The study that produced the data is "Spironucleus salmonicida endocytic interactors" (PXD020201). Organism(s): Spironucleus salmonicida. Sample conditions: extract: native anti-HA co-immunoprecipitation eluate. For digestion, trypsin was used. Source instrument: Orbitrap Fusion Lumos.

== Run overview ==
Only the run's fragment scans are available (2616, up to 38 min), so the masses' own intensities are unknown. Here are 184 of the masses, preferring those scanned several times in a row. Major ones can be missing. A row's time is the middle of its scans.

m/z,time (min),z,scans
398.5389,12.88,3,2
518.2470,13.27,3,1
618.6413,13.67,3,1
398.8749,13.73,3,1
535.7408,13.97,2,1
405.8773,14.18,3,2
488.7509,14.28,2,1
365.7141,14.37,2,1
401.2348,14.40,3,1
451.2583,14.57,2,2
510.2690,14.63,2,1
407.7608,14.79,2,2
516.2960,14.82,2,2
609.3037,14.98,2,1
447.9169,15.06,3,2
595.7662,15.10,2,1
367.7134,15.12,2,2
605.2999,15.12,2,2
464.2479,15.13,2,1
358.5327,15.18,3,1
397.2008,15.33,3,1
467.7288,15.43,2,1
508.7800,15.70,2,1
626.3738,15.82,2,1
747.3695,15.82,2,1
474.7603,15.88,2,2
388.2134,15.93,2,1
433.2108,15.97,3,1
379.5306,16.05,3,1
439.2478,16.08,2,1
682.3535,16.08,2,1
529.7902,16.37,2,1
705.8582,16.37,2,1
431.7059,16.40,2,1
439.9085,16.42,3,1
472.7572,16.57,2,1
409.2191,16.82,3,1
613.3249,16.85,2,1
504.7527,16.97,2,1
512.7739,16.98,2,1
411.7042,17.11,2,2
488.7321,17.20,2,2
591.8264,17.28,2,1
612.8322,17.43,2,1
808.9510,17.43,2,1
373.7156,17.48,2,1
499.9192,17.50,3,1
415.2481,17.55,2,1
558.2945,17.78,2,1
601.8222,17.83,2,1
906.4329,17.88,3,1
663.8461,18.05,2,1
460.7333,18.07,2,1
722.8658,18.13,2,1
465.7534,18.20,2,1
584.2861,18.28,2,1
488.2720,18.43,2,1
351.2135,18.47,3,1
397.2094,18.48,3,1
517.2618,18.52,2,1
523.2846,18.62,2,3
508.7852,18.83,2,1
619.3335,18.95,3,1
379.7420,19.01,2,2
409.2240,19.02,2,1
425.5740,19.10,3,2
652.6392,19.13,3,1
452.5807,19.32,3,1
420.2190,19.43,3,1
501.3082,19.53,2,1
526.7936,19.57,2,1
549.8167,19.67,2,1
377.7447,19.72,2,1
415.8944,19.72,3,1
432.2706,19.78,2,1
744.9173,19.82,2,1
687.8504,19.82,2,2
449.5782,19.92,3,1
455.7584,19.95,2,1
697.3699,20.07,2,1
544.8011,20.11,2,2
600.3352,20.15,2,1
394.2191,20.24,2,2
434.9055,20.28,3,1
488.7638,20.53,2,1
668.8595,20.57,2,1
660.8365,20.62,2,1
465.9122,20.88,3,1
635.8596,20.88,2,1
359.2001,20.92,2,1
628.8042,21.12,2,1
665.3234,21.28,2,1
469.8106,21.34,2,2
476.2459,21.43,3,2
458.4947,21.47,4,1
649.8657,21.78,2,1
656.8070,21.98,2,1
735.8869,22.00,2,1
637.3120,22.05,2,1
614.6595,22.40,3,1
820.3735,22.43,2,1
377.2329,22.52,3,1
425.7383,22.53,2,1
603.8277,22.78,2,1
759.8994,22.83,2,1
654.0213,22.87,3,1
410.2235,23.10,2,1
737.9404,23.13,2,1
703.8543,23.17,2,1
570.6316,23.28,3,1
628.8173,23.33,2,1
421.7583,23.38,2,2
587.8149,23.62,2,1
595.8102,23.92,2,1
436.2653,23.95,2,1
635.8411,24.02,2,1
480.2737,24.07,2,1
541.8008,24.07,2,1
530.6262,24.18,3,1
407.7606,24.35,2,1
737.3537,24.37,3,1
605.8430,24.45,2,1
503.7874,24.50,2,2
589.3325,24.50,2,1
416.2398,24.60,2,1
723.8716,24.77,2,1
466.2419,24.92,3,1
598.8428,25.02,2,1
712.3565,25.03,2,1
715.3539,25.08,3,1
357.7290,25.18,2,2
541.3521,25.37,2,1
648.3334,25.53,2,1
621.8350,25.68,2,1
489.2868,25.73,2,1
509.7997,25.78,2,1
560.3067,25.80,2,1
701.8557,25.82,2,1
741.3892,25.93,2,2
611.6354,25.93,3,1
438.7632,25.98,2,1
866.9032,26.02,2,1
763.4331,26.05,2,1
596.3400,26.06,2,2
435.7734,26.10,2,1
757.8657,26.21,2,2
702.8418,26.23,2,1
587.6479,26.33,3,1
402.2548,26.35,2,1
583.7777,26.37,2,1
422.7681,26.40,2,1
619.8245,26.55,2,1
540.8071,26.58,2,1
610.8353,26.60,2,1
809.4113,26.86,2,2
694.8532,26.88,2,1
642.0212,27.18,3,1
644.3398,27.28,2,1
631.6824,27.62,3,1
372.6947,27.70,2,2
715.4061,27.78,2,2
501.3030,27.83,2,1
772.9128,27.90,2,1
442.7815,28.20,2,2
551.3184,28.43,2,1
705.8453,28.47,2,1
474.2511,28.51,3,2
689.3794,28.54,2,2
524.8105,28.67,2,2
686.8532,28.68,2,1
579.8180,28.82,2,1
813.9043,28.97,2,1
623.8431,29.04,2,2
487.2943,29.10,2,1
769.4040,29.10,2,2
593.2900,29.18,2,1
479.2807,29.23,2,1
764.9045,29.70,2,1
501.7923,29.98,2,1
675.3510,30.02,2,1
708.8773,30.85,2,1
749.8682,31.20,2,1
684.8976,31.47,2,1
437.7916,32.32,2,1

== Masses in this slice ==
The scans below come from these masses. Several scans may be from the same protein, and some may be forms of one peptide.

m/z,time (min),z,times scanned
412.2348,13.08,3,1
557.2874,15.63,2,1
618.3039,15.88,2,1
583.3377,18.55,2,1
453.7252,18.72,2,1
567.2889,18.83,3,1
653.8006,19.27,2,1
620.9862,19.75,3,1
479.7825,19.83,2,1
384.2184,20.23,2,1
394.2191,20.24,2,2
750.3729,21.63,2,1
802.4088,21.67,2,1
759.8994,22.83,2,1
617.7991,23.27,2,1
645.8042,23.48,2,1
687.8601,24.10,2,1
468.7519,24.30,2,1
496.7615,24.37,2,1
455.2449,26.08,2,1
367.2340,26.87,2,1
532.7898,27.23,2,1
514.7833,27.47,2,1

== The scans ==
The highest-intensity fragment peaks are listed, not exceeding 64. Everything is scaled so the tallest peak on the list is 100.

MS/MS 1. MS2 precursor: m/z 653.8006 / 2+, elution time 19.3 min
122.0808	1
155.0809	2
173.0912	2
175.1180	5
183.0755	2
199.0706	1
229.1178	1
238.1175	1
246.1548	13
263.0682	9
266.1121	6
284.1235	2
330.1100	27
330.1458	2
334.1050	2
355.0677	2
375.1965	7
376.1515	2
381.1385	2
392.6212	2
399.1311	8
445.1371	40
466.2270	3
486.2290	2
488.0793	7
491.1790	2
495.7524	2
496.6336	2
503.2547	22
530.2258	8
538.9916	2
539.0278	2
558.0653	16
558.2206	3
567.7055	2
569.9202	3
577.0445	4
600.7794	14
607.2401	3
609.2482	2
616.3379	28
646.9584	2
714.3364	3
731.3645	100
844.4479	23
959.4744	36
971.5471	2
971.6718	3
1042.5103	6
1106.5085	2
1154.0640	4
Fragment ions: 175.12 y(1), 246.15 y(2), 375.20 y(3), 503.25 y(4), 616.34 y(5), 731.36 y(6), 844.45 y(7), 959.47 y(8), 1106.51 y(9), 486.23 y(4)-NH3, 714.34 y(6)-NH3, 1042.51 y(9)-CH4SO, 183.08 b(2)-H2O, 284.12 b(3)-CH4SO, 330.11 b(3)-H2O, 445.14 b(4)-H2O, 558.22 b(5)-H2O, 173.09 a(2), 229.12 internal DI, 263.07 internal M(ox)D, 334.11 internal AM(ox)D, 376.15 internal M(ox)DI, 491.18 internal M(ox)DID
What it could be:
1. EAM(ox)DIDIQEAR (almost certain, 99%)
From: Kelch repeat-containing protein (SS50377_14569, V6LLP4)

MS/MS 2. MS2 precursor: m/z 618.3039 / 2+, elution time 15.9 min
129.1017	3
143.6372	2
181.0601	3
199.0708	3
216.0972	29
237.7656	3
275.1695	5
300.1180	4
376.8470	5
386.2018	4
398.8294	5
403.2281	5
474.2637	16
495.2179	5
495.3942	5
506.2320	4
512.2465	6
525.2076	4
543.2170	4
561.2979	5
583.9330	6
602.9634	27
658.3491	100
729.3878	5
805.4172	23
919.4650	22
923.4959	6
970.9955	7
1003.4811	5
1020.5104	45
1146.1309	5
Fragment ions: 275.17 y(2), 403.23 y(3), 474.26 y(4), 561.30 y(5), 658.35 y(6), 805.42 y(7), 919.47 y(8), 1020.51 y(9), 216.10 b(2), 129.10 y(1)-H2O, 386.20 y(3)-NH3, 1003.48 y(9)-NH3, 199.07 b(2)-NH3, 300.12 b(3)-NH3, 512.25 internal PSAQQ
What it could be:
1. SQTNFPSAQQK (almost certain, 99%)
From: ABC transporter family protein (SS50377_11649, V6M4G5)

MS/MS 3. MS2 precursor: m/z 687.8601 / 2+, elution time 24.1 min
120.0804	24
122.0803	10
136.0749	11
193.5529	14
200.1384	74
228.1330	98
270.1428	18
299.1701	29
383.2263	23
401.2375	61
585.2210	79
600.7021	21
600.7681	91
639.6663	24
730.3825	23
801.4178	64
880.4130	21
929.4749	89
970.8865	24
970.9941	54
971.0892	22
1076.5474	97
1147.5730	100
Fragment ions: 730.38 y(6), 801.42 y(7), 929.47 y(8), 1076.55 y(9), 1147.57 y(10), 228.13 b(2), 299.17 b(3), 200.14 a(2), 120.08 imm F
What it could be:
1. NLAFQANQAELR (highly likely, 90%)
From: Polyadenylate-binding protein (SS50377_18311, V6LBX8)

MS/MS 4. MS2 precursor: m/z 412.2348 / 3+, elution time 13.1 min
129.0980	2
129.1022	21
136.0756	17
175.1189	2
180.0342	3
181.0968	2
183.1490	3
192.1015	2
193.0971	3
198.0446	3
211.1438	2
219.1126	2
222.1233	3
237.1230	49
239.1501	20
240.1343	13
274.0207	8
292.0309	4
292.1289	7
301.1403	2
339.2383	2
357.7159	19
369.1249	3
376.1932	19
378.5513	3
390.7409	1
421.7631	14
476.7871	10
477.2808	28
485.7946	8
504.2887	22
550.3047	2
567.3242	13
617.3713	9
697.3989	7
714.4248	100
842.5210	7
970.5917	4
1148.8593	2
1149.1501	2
Fragment ions: 175.12 y(1), 376.19 y(3), 504.29 y(4), 617.37 y(5), 714.42 y(6), 357.72 y(6) 2+, 842.52 y(7), 421.76 y(7) 2+, 485.79 y(8) 2+, 567.32 y(9) 2+, 378.55 y(9) 3+, 697.40 y(6)-NH3, 476.79 y(8)-H2O 2+, 477.28 y(8)-NH3 2+, 237.12 a(2), 183.15 internal PI-CO, 211.14 internal PI, 292.13 internal YQ, 339.24 internal KPI, 136.08 imm Y
What it could be:
1. TYQKPIKSNR (almost certain, 99%)
From: Kelch repeat-containing protein (SS50377_14569, V6LLP4)

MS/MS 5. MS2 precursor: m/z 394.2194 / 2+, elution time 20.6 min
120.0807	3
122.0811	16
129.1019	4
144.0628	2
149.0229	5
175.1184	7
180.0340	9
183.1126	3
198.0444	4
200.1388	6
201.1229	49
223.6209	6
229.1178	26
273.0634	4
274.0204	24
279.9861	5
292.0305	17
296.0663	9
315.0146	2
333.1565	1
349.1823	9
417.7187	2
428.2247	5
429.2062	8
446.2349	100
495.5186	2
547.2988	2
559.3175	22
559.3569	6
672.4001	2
Fragment ions: 175.12 y(1), 349.18 y(3), 446.23 y(4), 223.62 y(4) 2+, 559.32 y(5), 672.40 y(6), 229.12 b(2), 428.22 y(4)-H2O, 429.21 y(4)-NH3, 201.12 a(2)
What it could be:
1. DLLPSSR (almost certain, 99%)
From: Uncharacterized protein (SS50377_12975, V6M1F7)

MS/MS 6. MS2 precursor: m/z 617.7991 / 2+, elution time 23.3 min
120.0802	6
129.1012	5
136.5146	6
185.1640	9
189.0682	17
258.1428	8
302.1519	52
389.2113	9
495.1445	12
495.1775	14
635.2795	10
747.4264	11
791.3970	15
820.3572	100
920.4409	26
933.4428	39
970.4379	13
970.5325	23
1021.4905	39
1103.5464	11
Fragment ions: 389.21 y(3), 635.28 y(5), 820.36 y(7), 933.44 y(8), 1103.55 y(10), 189.07 b(2), 302.15 b(3), 129.10 y(1)-H2O, 258.14 y(2)-NH3
What it could be:
1. MGLIGQDMNQK (almost certain, 99%)
From: Kelch repeat-containing protein (SS50377_14569, V6LLP4)

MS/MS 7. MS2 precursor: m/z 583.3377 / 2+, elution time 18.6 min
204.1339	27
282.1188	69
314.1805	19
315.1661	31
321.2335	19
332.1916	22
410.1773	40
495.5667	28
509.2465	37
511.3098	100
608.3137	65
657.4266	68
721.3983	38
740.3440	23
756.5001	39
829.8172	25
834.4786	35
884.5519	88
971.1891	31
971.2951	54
Fragment ions: 204.13 y(2), 332.19 y(3), 657.43 y(6), 756.50 y(7), 884.55 y(8), 511.31 y(9) 2+, 282.12 b(3), 410.18 b(4), 509.25 b(5), 608.31 b(6), 721.40 b(7), 834.48 b(8), 314.18 y(3)-H2O, 315.17 y(3)-NH3
What it could be:
1. SGHQVVLIQGK (almost certain, 99%)
From: Kelch repeat-containing protein (SS50377_14569, V6LLP4)

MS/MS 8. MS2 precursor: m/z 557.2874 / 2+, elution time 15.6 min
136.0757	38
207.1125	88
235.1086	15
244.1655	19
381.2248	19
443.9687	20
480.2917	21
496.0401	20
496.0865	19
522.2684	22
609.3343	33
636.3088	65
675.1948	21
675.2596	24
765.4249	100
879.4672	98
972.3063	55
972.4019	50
Fragment ions: 244.17 y(2), 381.22 y(3), 480.29 y(4), 609.33 y(5), 765.42 y(7), 879.47 y(8), 235.11 b(2), 207.11 a(2), 136.08 imm Y
What it could be:
1. AYNGVEVHPK (almost certain, 99%)
From: ABC transporter family protein (SS50377_11649, V6M4G5)

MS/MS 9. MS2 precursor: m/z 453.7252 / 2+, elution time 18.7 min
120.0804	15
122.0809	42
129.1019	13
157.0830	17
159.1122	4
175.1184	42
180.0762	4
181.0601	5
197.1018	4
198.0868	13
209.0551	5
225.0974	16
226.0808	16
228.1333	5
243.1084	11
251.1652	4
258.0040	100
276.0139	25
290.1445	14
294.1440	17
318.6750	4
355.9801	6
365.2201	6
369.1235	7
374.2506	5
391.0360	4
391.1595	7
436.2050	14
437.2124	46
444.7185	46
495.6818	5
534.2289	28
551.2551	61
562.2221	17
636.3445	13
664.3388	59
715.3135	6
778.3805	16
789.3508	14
Fragment ions: 175.12 y(1), 290.14 y(2), 437.21 y(3), 551.26 y(4), 664.34 y(5), 778.38 y(6), 243.11 b(2), 534.23 y(4)-NH3, 225.10 b(2)-H2O, 226.08 b(2)-NH3, 444.72 precursor-H2O 2+, 228.13 internal NL, 120.08 imm F
What it could be:
1. QNLNFDR (almost certain, 99%)
From: ABC transporter family protein (SS50377_11649, V6M4G5)

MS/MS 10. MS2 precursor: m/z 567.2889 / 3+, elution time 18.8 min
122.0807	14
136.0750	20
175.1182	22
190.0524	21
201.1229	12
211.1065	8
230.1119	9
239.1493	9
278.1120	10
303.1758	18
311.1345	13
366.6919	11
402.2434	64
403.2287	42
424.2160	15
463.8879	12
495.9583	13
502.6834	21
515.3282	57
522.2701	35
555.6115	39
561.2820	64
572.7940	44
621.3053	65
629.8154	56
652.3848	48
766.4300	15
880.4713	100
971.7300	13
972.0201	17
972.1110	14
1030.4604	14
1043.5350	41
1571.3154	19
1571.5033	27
Fragment ions: 175.12 y(1), 303.18 y(2), 402.24 y(3), 515.33 y(4), 652.38 y(5), 766.43 y(6), 880.47 y(7), 1043.54 y(8), 522.27 y(8) 2+, 572.79 y(9) 2+, 629.82 y(10) 2+, 621.31 y(10)-NH3 2+, 311.13 b(3)-H2O, 424.22 b(4)-H2O, 1030.46 b(9)-H2O, 230.11 a(2), 561.28 precursor-H2O 3+, 278.11 internal YN, 136.08 imm Y
What it could be:
1. QEAINTYNNHLVQR (almost certain, 99%)
From: Uncharacterized protein (SS50377_12355, V6LSW2)

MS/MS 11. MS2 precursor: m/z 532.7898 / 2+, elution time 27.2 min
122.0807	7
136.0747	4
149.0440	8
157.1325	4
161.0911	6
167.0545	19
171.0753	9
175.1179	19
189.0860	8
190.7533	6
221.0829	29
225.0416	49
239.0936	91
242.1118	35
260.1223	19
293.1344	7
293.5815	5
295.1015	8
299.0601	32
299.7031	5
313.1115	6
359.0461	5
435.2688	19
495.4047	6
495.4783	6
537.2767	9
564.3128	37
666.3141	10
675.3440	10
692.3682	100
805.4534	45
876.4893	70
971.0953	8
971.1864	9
Fragment ions: 175.12 y(1), 435.27 y(3), 564.31 y(4), 692.37 y(5), 805.45 y(6), 876.49 y(7), 189.09 b(2), 260.12 b(3), 675.34 y(5)-NH3, 171.08 b(2)-H2O, 242.11 b(3)-H2O, 161.09 a(2)
What it could be:
1. TSAIQEFIR (almost certain, 99%)
From: Polyadenylate-binding protein (SS50377_18311, V6LBX8)

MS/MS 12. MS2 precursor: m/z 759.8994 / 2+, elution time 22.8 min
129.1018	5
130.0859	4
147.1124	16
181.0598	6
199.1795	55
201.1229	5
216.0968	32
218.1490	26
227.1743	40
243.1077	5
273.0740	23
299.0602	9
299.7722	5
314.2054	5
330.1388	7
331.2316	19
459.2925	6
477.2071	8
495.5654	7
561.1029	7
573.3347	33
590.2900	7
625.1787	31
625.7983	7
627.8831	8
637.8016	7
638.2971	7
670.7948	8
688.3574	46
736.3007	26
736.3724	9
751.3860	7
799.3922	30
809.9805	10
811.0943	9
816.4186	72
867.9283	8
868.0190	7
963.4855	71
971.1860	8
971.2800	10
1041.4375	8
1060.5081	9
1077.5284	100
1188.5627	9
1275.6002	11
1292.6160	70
Fragment ions: 147.11 y(1), 218.15 y(2), 331.23 y(3), 459.29 y(4), 573.33 y(5), 688.36 y(6), 816.42 y(7), 963.49 y(8), 1077.53 y(9), 1292.62 y(11), 227.17 b(2), 314.21 b(3), 1060.51 b(9), 1188.56 b(10), 129.10 y(1)-H2O, 130.09 y(1)-NH3, 201.12 y(2)-NH3, 799.39 y(7)-NH3, 1275.60 y(11)-NH3, 637.80 y(11)-H2O 2+, 638.30 y(11)-NH3 2+, 199.18 a(2), 751.39 precursor-NH3 2+, 216.10 internal SQ, 243.11 internal QN, 330.14 internal SQN, 477.21 internal SQNF
What it could be:
1. LLSQNFQDNQIAK (almost certain, 99%)
From: Uncharacterized protein (SS50377_11153, V6LV75)

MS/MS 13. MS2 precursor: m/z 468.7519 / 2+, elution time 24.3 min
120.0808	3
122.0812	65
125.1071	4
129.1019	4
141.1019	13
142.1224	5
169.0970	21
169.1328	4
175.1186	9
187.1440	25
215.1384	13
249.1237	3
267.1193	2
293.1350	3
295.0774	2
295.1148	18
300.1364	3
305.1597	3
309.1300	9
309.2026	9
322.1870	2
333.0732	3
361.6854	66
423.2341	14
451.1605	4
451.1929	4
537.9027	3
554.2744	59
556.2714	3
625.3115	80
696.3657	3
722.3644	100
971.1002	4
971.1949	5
Fragment ions: 175.12 y(1), 322.19 y(2), 423.23 y(3), 554.27 y(4), 625.31 y(5), 722.36 y(6), 361.69 y(6) 2+, 215.14 b(2), 305.16 y(2)-NH3, 187.14 a(2), 141.10 internal PA-CO, 169.10 internal PA, 249.12 internal TF, 300.14 internal PAM, 120.08 imm F
What it could be:
1. LTPAMTFR (almost certain, 99%)
From: ABC transporter family protein (SS50377_11649, V6M4G5)

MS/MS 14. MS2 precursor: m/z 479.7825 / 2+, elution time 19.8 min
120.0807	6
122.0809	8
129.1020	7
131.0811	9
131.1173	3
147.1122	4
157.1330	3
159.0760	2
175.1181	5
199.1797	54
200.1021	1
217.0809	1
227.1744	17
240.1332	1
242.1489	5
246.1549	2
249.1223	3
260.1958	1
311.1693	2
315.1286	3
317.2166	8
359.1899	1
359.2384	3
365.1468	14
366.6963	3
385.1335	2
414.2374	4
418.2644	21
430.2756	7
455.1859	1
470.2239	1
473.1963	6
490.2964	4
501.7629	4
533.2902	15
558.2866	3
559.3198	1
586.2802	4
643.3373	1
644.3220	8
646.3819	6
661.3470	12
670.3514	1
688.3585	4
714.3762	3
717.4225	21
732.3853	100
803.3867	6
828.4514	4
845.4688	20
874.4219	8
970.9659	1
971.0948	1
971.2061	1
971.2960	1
Fragment ions: 147.11 y(1), 260.20 y(2), 317.22 y(3), 418.26 y(4), 533.29 y(5), 661.35 y(6), 732.39 y(7), 366.70 y(7) 2+, 845.47 y(8), 227.17 b(2), 129.10 y(1)-H2O, 643.34 y(6)-H2O, 644.32 y(6)-NH3, 714.38 y(7)-H2O, 414.24 y(8)-H2O 2+, 199.18 a(2), 200.10 internal AQ, 217.08 internal DT, 315.13 internal AQD
What it could be:
1. LLAQDTGIK (almost certain, 99%)
From: Kelch repeat-containing protein (SS50377_14569, V6LLP4)
Probably mixed in: SAFEKADEEALAR/3 at m/z 479.57, with 159.08 b(2), 175.12 y(1), 246.15 y(2), 359.24 y(3), 430.28 y(4), 559.32 y(5), 688.36 y(6), 803.39 y(7), 874.42 y(8)

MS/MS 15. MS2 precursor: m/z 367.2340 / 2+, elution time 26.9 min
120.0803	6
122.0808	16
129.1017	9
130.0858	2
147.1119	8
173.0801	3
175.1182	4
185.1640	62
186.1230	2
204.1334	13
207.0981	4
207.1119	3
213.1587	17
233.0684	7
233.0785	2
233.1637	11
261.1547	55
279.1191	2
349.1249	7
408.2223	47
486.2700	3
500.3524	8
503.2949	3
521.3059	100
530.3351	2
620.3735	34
Fragment ions: 147.11 y(1), 204.13 y(2), 261.15 y(3), 408.22 y(4), 521.31 y(5), 620.37 y(6), 213.16 b(2), 530.34 b(5), 129.10 y(1)-H2O, 130.09 y(1)-NH3, 186.12 y(2)-H2O, 185.16 a(2), 120.08 imm F
What it could be:
1. LVLFGGK (almost certain, 98%)
From: Kelch repeat-containing protein (SS50377_14569, V6LLP4)

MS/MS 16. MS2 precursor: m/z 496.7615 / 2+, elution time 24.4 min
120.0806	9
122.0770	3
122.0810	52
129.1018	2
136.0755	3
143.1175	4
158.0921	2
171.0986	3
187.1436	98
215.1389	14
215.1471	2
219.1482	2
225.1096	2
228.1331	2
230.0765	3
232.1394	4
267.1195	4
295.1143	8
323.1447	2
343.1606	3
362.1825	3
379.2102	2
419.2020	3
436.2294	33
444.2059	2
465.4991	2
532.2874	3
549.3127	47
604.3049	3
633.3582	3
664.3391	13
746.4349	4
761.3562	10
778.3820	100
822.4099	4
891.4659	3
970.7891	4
Fragment ions: 232.14 y(2), 379.21 y(3), 436.23 y(4), 549.31 y(5), 664.34 y(6), 778.38 y(7), 891.47 y(8), 215.14 b(2), 444.21 b(4), 158.09 y(1)-NH3, 362.18 y(3)-NH3, 419.20 y(4)-NH3, 532.29 y(5)-NH3, 761.36 y(7)-NH3, 187.14 a(2), 228.13 internal IN, 230.08 internal ND, 343.16 internal IND, 120.08 imm F
What it could be:
1. TINDLGFGR (almost certain, 99%)
From: ABC transporter family protein (SS50377_11649, V6M4G5)

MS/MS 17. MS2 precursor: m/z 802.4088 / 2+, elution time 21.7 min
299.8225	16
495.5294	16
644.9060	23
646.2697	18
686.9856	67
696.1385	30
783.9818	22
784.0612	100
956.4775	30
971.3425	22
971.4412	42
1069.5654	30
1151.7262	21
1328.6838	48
Fragment ions: 956.48 y(8), 1069.57 y(9), 1328.68 y(12)
What it could be:
1. FQSTALINQNDQPK (about even, 60%)
From: Kelch repeat-containing protein (SS50377_14569, V6LLP4), if the peptide is right

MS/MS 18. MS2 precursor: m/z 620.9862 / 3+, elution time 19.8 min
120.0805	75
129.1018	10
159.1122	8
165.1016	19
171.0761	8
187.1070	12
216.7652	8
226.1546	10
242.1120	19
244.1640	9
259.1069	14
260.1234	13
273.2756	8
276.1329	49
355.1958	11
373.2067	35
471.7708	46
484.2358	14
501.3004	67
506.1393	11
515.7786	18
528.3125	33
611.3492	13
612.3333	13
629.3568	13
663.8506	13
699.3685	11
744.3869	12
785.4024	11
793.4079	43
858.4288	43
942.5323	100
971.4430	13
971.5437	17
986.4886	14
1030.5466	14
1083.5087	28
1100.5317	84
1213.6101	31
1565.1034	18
Fragment ions: 501.30 y(4), 629.36 y(5), 744.39 y(6), 858.43 y(7), 986.49 y(8), 1100.53 y(9), 1213.61 y(10), 663.85 y(11) 2+, 699.37 y(12) 2+, 276.13 b(2), 129.10 y(1)-H2O, 611.35 y(5)-H2O, 612.33 y(5)-NH3, 1083.51 y(9)-NH3, 259.11 b(2)-NH3, 226.15 internal PK, 242.11 internal STA-H2O, 260.12 internal STA, 355.20 internal PKE, 373.21 internal STAL, 120.08 imm F
What it could be:
1. FQSTALINQNDQPKEK (highly likely, 95%)
From: Kelch repeat-containing protein (SS50377_14569, V6LLP4)

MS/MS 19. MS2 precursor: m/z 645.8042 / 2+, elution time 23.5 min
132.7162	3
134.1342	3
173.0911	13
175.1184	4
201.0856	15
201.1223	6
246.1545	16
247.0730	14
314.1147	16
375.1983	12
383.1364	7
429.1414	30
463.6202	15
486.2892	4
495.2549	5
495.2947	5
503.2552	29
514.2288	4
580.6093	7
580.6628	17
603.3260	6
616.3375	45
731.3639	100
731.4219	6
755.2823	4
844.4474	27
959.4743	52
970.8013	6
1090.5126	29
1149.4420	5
Against scan 1, this peptide measures about 15.99 Da lighter. The peaks in common include scan 1's y(1), y(2), y(3), y(4), y(5), y(6), y(7) and y(8). Shifted by that mass: scan 1's y(9) to 1090.51.
Fragment ions: 175.12 y(1), 246.15 y(2), 375.20 y(3), 503.26 y(4), 616.34 y(5), 731.36 y(6), 844.45 y(7), 959.47 y(8), 1090.51 y(9), 201.09 b(2), 314.11 b(3)-H2O, 429.14 b(4)-H2O, 173.09 a(2), 247.07 internal MD
What it could be:
1. EAMDIDIQEAR (almost certain, 99%)
From: Kelch repeat-containing protein (SS50377_14569, V6LLP4)

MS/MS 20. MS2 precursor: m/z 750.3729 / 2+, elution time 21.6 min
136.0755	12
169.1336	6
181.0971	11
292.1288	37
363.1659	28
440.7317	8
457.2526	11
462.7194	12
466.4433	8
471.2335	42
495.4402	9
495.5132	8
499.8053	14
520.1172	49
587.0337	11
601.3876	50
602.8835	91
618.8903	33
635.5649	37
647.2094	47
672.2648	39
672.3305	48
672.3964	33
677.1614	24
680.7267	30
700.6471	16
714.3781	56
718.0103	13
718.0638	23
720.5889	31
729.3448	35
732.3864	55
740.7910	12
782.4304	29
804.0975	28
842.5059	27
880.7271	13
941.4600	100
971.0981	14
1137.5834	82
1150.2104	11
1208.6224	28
Fragment ions: 457.25 y(4), 941.46 y(8), 471.23 y(8) 2+, 1137.58 y(10), 1208.62 y(11), 292.13 b(2), 363.17 b(3), 462.72 y(8)-NH3 2+, 136.08 imm Y
What it could be:
1. YQAPVPQMQPNAR (highly likely, 90%)
From: Uncharacterized protein (SS50377_22692, A0A9P8LVL5)

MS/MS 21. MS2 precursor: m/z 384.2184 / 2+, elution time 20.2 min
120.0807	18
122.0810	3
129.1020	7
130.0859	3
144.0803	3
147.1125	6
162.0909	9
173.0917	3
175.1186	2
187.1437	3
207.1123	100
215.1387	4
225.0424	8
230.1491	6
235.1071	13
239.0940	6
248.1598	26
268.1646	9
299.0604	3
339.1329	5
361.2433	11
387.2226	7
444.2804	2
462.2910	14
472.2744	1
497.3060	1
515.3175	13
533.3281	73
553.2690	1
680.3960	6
Fragment ions: 147.11 y(1), 248.16 y(2), 361.24 y(3), 462.29 y(4), 533.33 y(5), 680.40 y(6), 235.11 b(2), 129.10 y(1)-H2O, 130.09 y(1)-NH3, 230.15 y(2)-H2O, 444.28 y(4)-H2O, 515.32 y(5)-H2O, 207.11 a(2), 173.09 internal AT, 187.14 internal TL-CO, 215.14 internal TL, 387.22 internal ATLT, 120.08 imm F
What it could be:
1. SFATLTK (almost certain, 98%)
From: Kelch repeat-containing protein (SS50377_14569, V6LLP4)

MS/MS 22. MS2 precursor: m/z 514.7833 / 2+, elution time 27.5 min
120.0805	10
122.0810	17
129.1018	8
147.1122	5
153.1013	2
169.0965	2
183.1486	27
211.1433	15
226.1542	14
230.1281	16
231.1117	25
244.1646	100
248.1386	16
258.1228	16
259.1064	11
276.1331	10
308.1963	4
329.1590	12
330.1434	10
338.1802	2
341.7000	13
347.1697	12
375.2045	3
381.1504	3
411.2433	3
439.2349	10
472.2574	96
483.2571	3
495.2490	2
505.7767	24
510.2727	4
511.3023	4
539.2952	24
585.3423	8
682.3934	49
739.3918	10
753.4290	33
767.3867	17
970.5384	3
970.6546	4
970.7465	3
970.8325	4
Fragment ions: 147.11 y(1), 244.16 y(2), 375.20 y(3), 472.26 y(4), 585.34 y(5), 682.39 y(6), 341.70 y(6) 2+, 753.43 y(7), 276.13 b(2), 347.17 b(3), 129.10 y(1)-H2O, 226.15 y(2)-H2O, 258.12 b(2)-H2O, 259.11 b(2)-NH3, 329.16 b(3)-H2O, 330.14 b(3)-NH3, 539.30 b(5)-H2O, 767.39 b(7)-H2O, 248.14 a(2), 505.78 precursor-H2O 2+, 169.10 internal AP, 183.15 internal PI-CO, 211.14 internal PI, 308.20 internal PIP, 439.23 internal PIPM, 120.08 imm F
What it could be:
1. QFAPIPMPK (almost certain, 99%)
From: Kelch repeat-containing protein (SS50377_14569, V6LLP4)

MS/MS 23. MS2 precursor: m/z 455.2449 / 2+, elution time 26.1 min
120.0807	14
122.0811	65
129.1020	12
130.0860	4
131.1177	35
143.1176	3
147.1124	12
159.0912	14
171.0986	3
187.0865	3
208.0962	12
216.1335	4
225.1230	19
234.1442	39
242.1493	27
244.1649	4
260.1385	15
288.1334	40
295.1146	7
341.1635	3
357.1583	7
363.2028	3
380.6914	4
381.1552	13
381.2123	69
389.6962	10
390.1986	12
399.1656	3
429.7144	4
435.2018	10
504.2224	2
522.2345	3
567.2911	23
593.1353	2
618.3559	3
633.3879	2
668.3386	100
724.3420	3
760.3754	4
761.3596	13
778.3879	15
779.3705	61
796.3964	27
Fragment ions: 147.11 y(1), 234.14 y(2), 381.21 y(3), 567.29 y(4), 668.34 y(5), 796.40 y(6), 242.15 b(2), 129.10 y(1)-H2O, 130.09 y(1)-NH3, 216.13 y(2)-H2O, 363.20 y(3)-H2O, 778.39 y(6)-H2O, 779.37 y(6)-NH3, 389.70 y(6)-H2O 2+, 225.12 b(2)-NH3, 260.14 internal TW-CO, 288.13 internal TW, 435.20 internal TWF, 522.23 internal TWFS, 120.08 imm F, 159.09 imm W
What it could be:
1. LQTWFSK (almost certain, 99%)
From: Kelch repeat-containing protein (SS50377_14569, V6LLP4)

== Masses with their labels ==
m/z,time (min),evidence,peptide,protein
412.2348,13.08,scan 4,TYQKPIKSNR,Kelch repeat-containing protein (V6LLP4)
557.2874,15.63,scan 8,AYNGVEVHPK,ABC transporter family protein (V6M4G5)
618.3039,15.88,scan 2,SQTNFPSAQQK,ABC transporter family protein (V6M4G5)
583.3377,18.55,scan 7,SGHQVVLIQGK,Kelch repeat-containing protein (V6LLP4)
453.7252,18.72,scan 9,QNLNFDR,ABC transporter family protein (V6M4G5)
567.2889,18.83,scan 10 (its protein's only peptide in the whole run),QEAINTYNNHLVQR,Uncharacterized protein (V6LSW2) (rests on one peptide)
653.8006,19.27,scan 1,EAM(ox)DIDIQEAR,Kelch repeat-containing protein (V6LLP4)
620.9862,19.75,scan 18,FQSTALINQNDQPKEK,Kelch repeat-containing protein (V6LLP4)
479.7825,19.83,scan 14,LLAQDTGIK,Kelch repeat-containing protein (V6LLP4)
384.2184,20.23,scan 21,SFATLTK,Kelch repeat-containing protein (V6LLP4)
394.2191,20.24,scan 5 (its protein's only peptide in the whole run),DLLPSSR,Uncharacterized protein (V6M1F7) (rests on one peptide)
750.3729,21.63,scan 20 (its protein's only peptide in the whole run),YQAPVPQMQPNAR,Uncharacterized protein (A0A9P8LVL5) (rests on one peptide)
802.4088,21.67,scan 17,FQSTALINQNDQPK (uncertain),"Kelch repeat-containing protein (V6LLP4), if the peptide is right"
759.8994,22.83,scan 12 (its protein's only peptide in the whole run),LLSQNFQDNQIAK,Uncharacterized protein (V6LV75) (rests on one peptide)
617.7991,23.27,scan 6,MGLIGQDMNQK,Kelch repeat-containing protein (V6LLP4)
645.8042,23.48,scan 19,EAMDIDIQEAR,Kelch repeat-containing protein (V6LLP4)
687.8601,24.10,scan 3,NLAFQANQAELR,Polyadenylate-binding protein (V6LBX8)
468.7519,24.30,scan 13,LTPAMTFR,ABC transporter family protein (V6M4G5)
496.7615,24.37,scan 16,TINDLGFGR,ABC transporter family protein (V6M4G5)
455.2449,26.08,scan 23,LQTWFSK,Kelch repeat-containing protein (V6LLP4)
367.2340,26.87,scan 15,LVLFGGK,Kelch repeat-containing protein (V6LLP4)
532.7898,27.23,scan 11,TSAIQEFIR,Polyadenylate-binding protein (V6LBX8)
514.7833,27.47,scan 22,QFAPIPMPK,Kelch repeat-containing protein (V6LLP4)

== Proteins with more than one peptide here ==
- Scans 1, 4, 6, 7, 14, 15, 18, 19, 21, 22 and 23: 10 peptides of Kelch repeat-containing protein (SS50377_14569, V6LLP4). These scans cover residues 71-79, 83-99, 116-131, 257-265, 322-339, 370-376, 532-542 and 762-772 of its 795 residues. Scan 17 may belong here too.
- Scans 2, 8, 9, 13 and 16: 5 peptides of ABC transporter family protein (SS50377_11649, V6M4G5). These scans cover residues 11-21, 88-94, 200-207, 230-239 and 729-737 of its 781 residues.
- Scans 3 and 11: 2 peptides of Polyadenylate-binding protein (SS50377_18311, V6LBX8). These scans cover residues 238-246 and 518-529 of its 600 residues.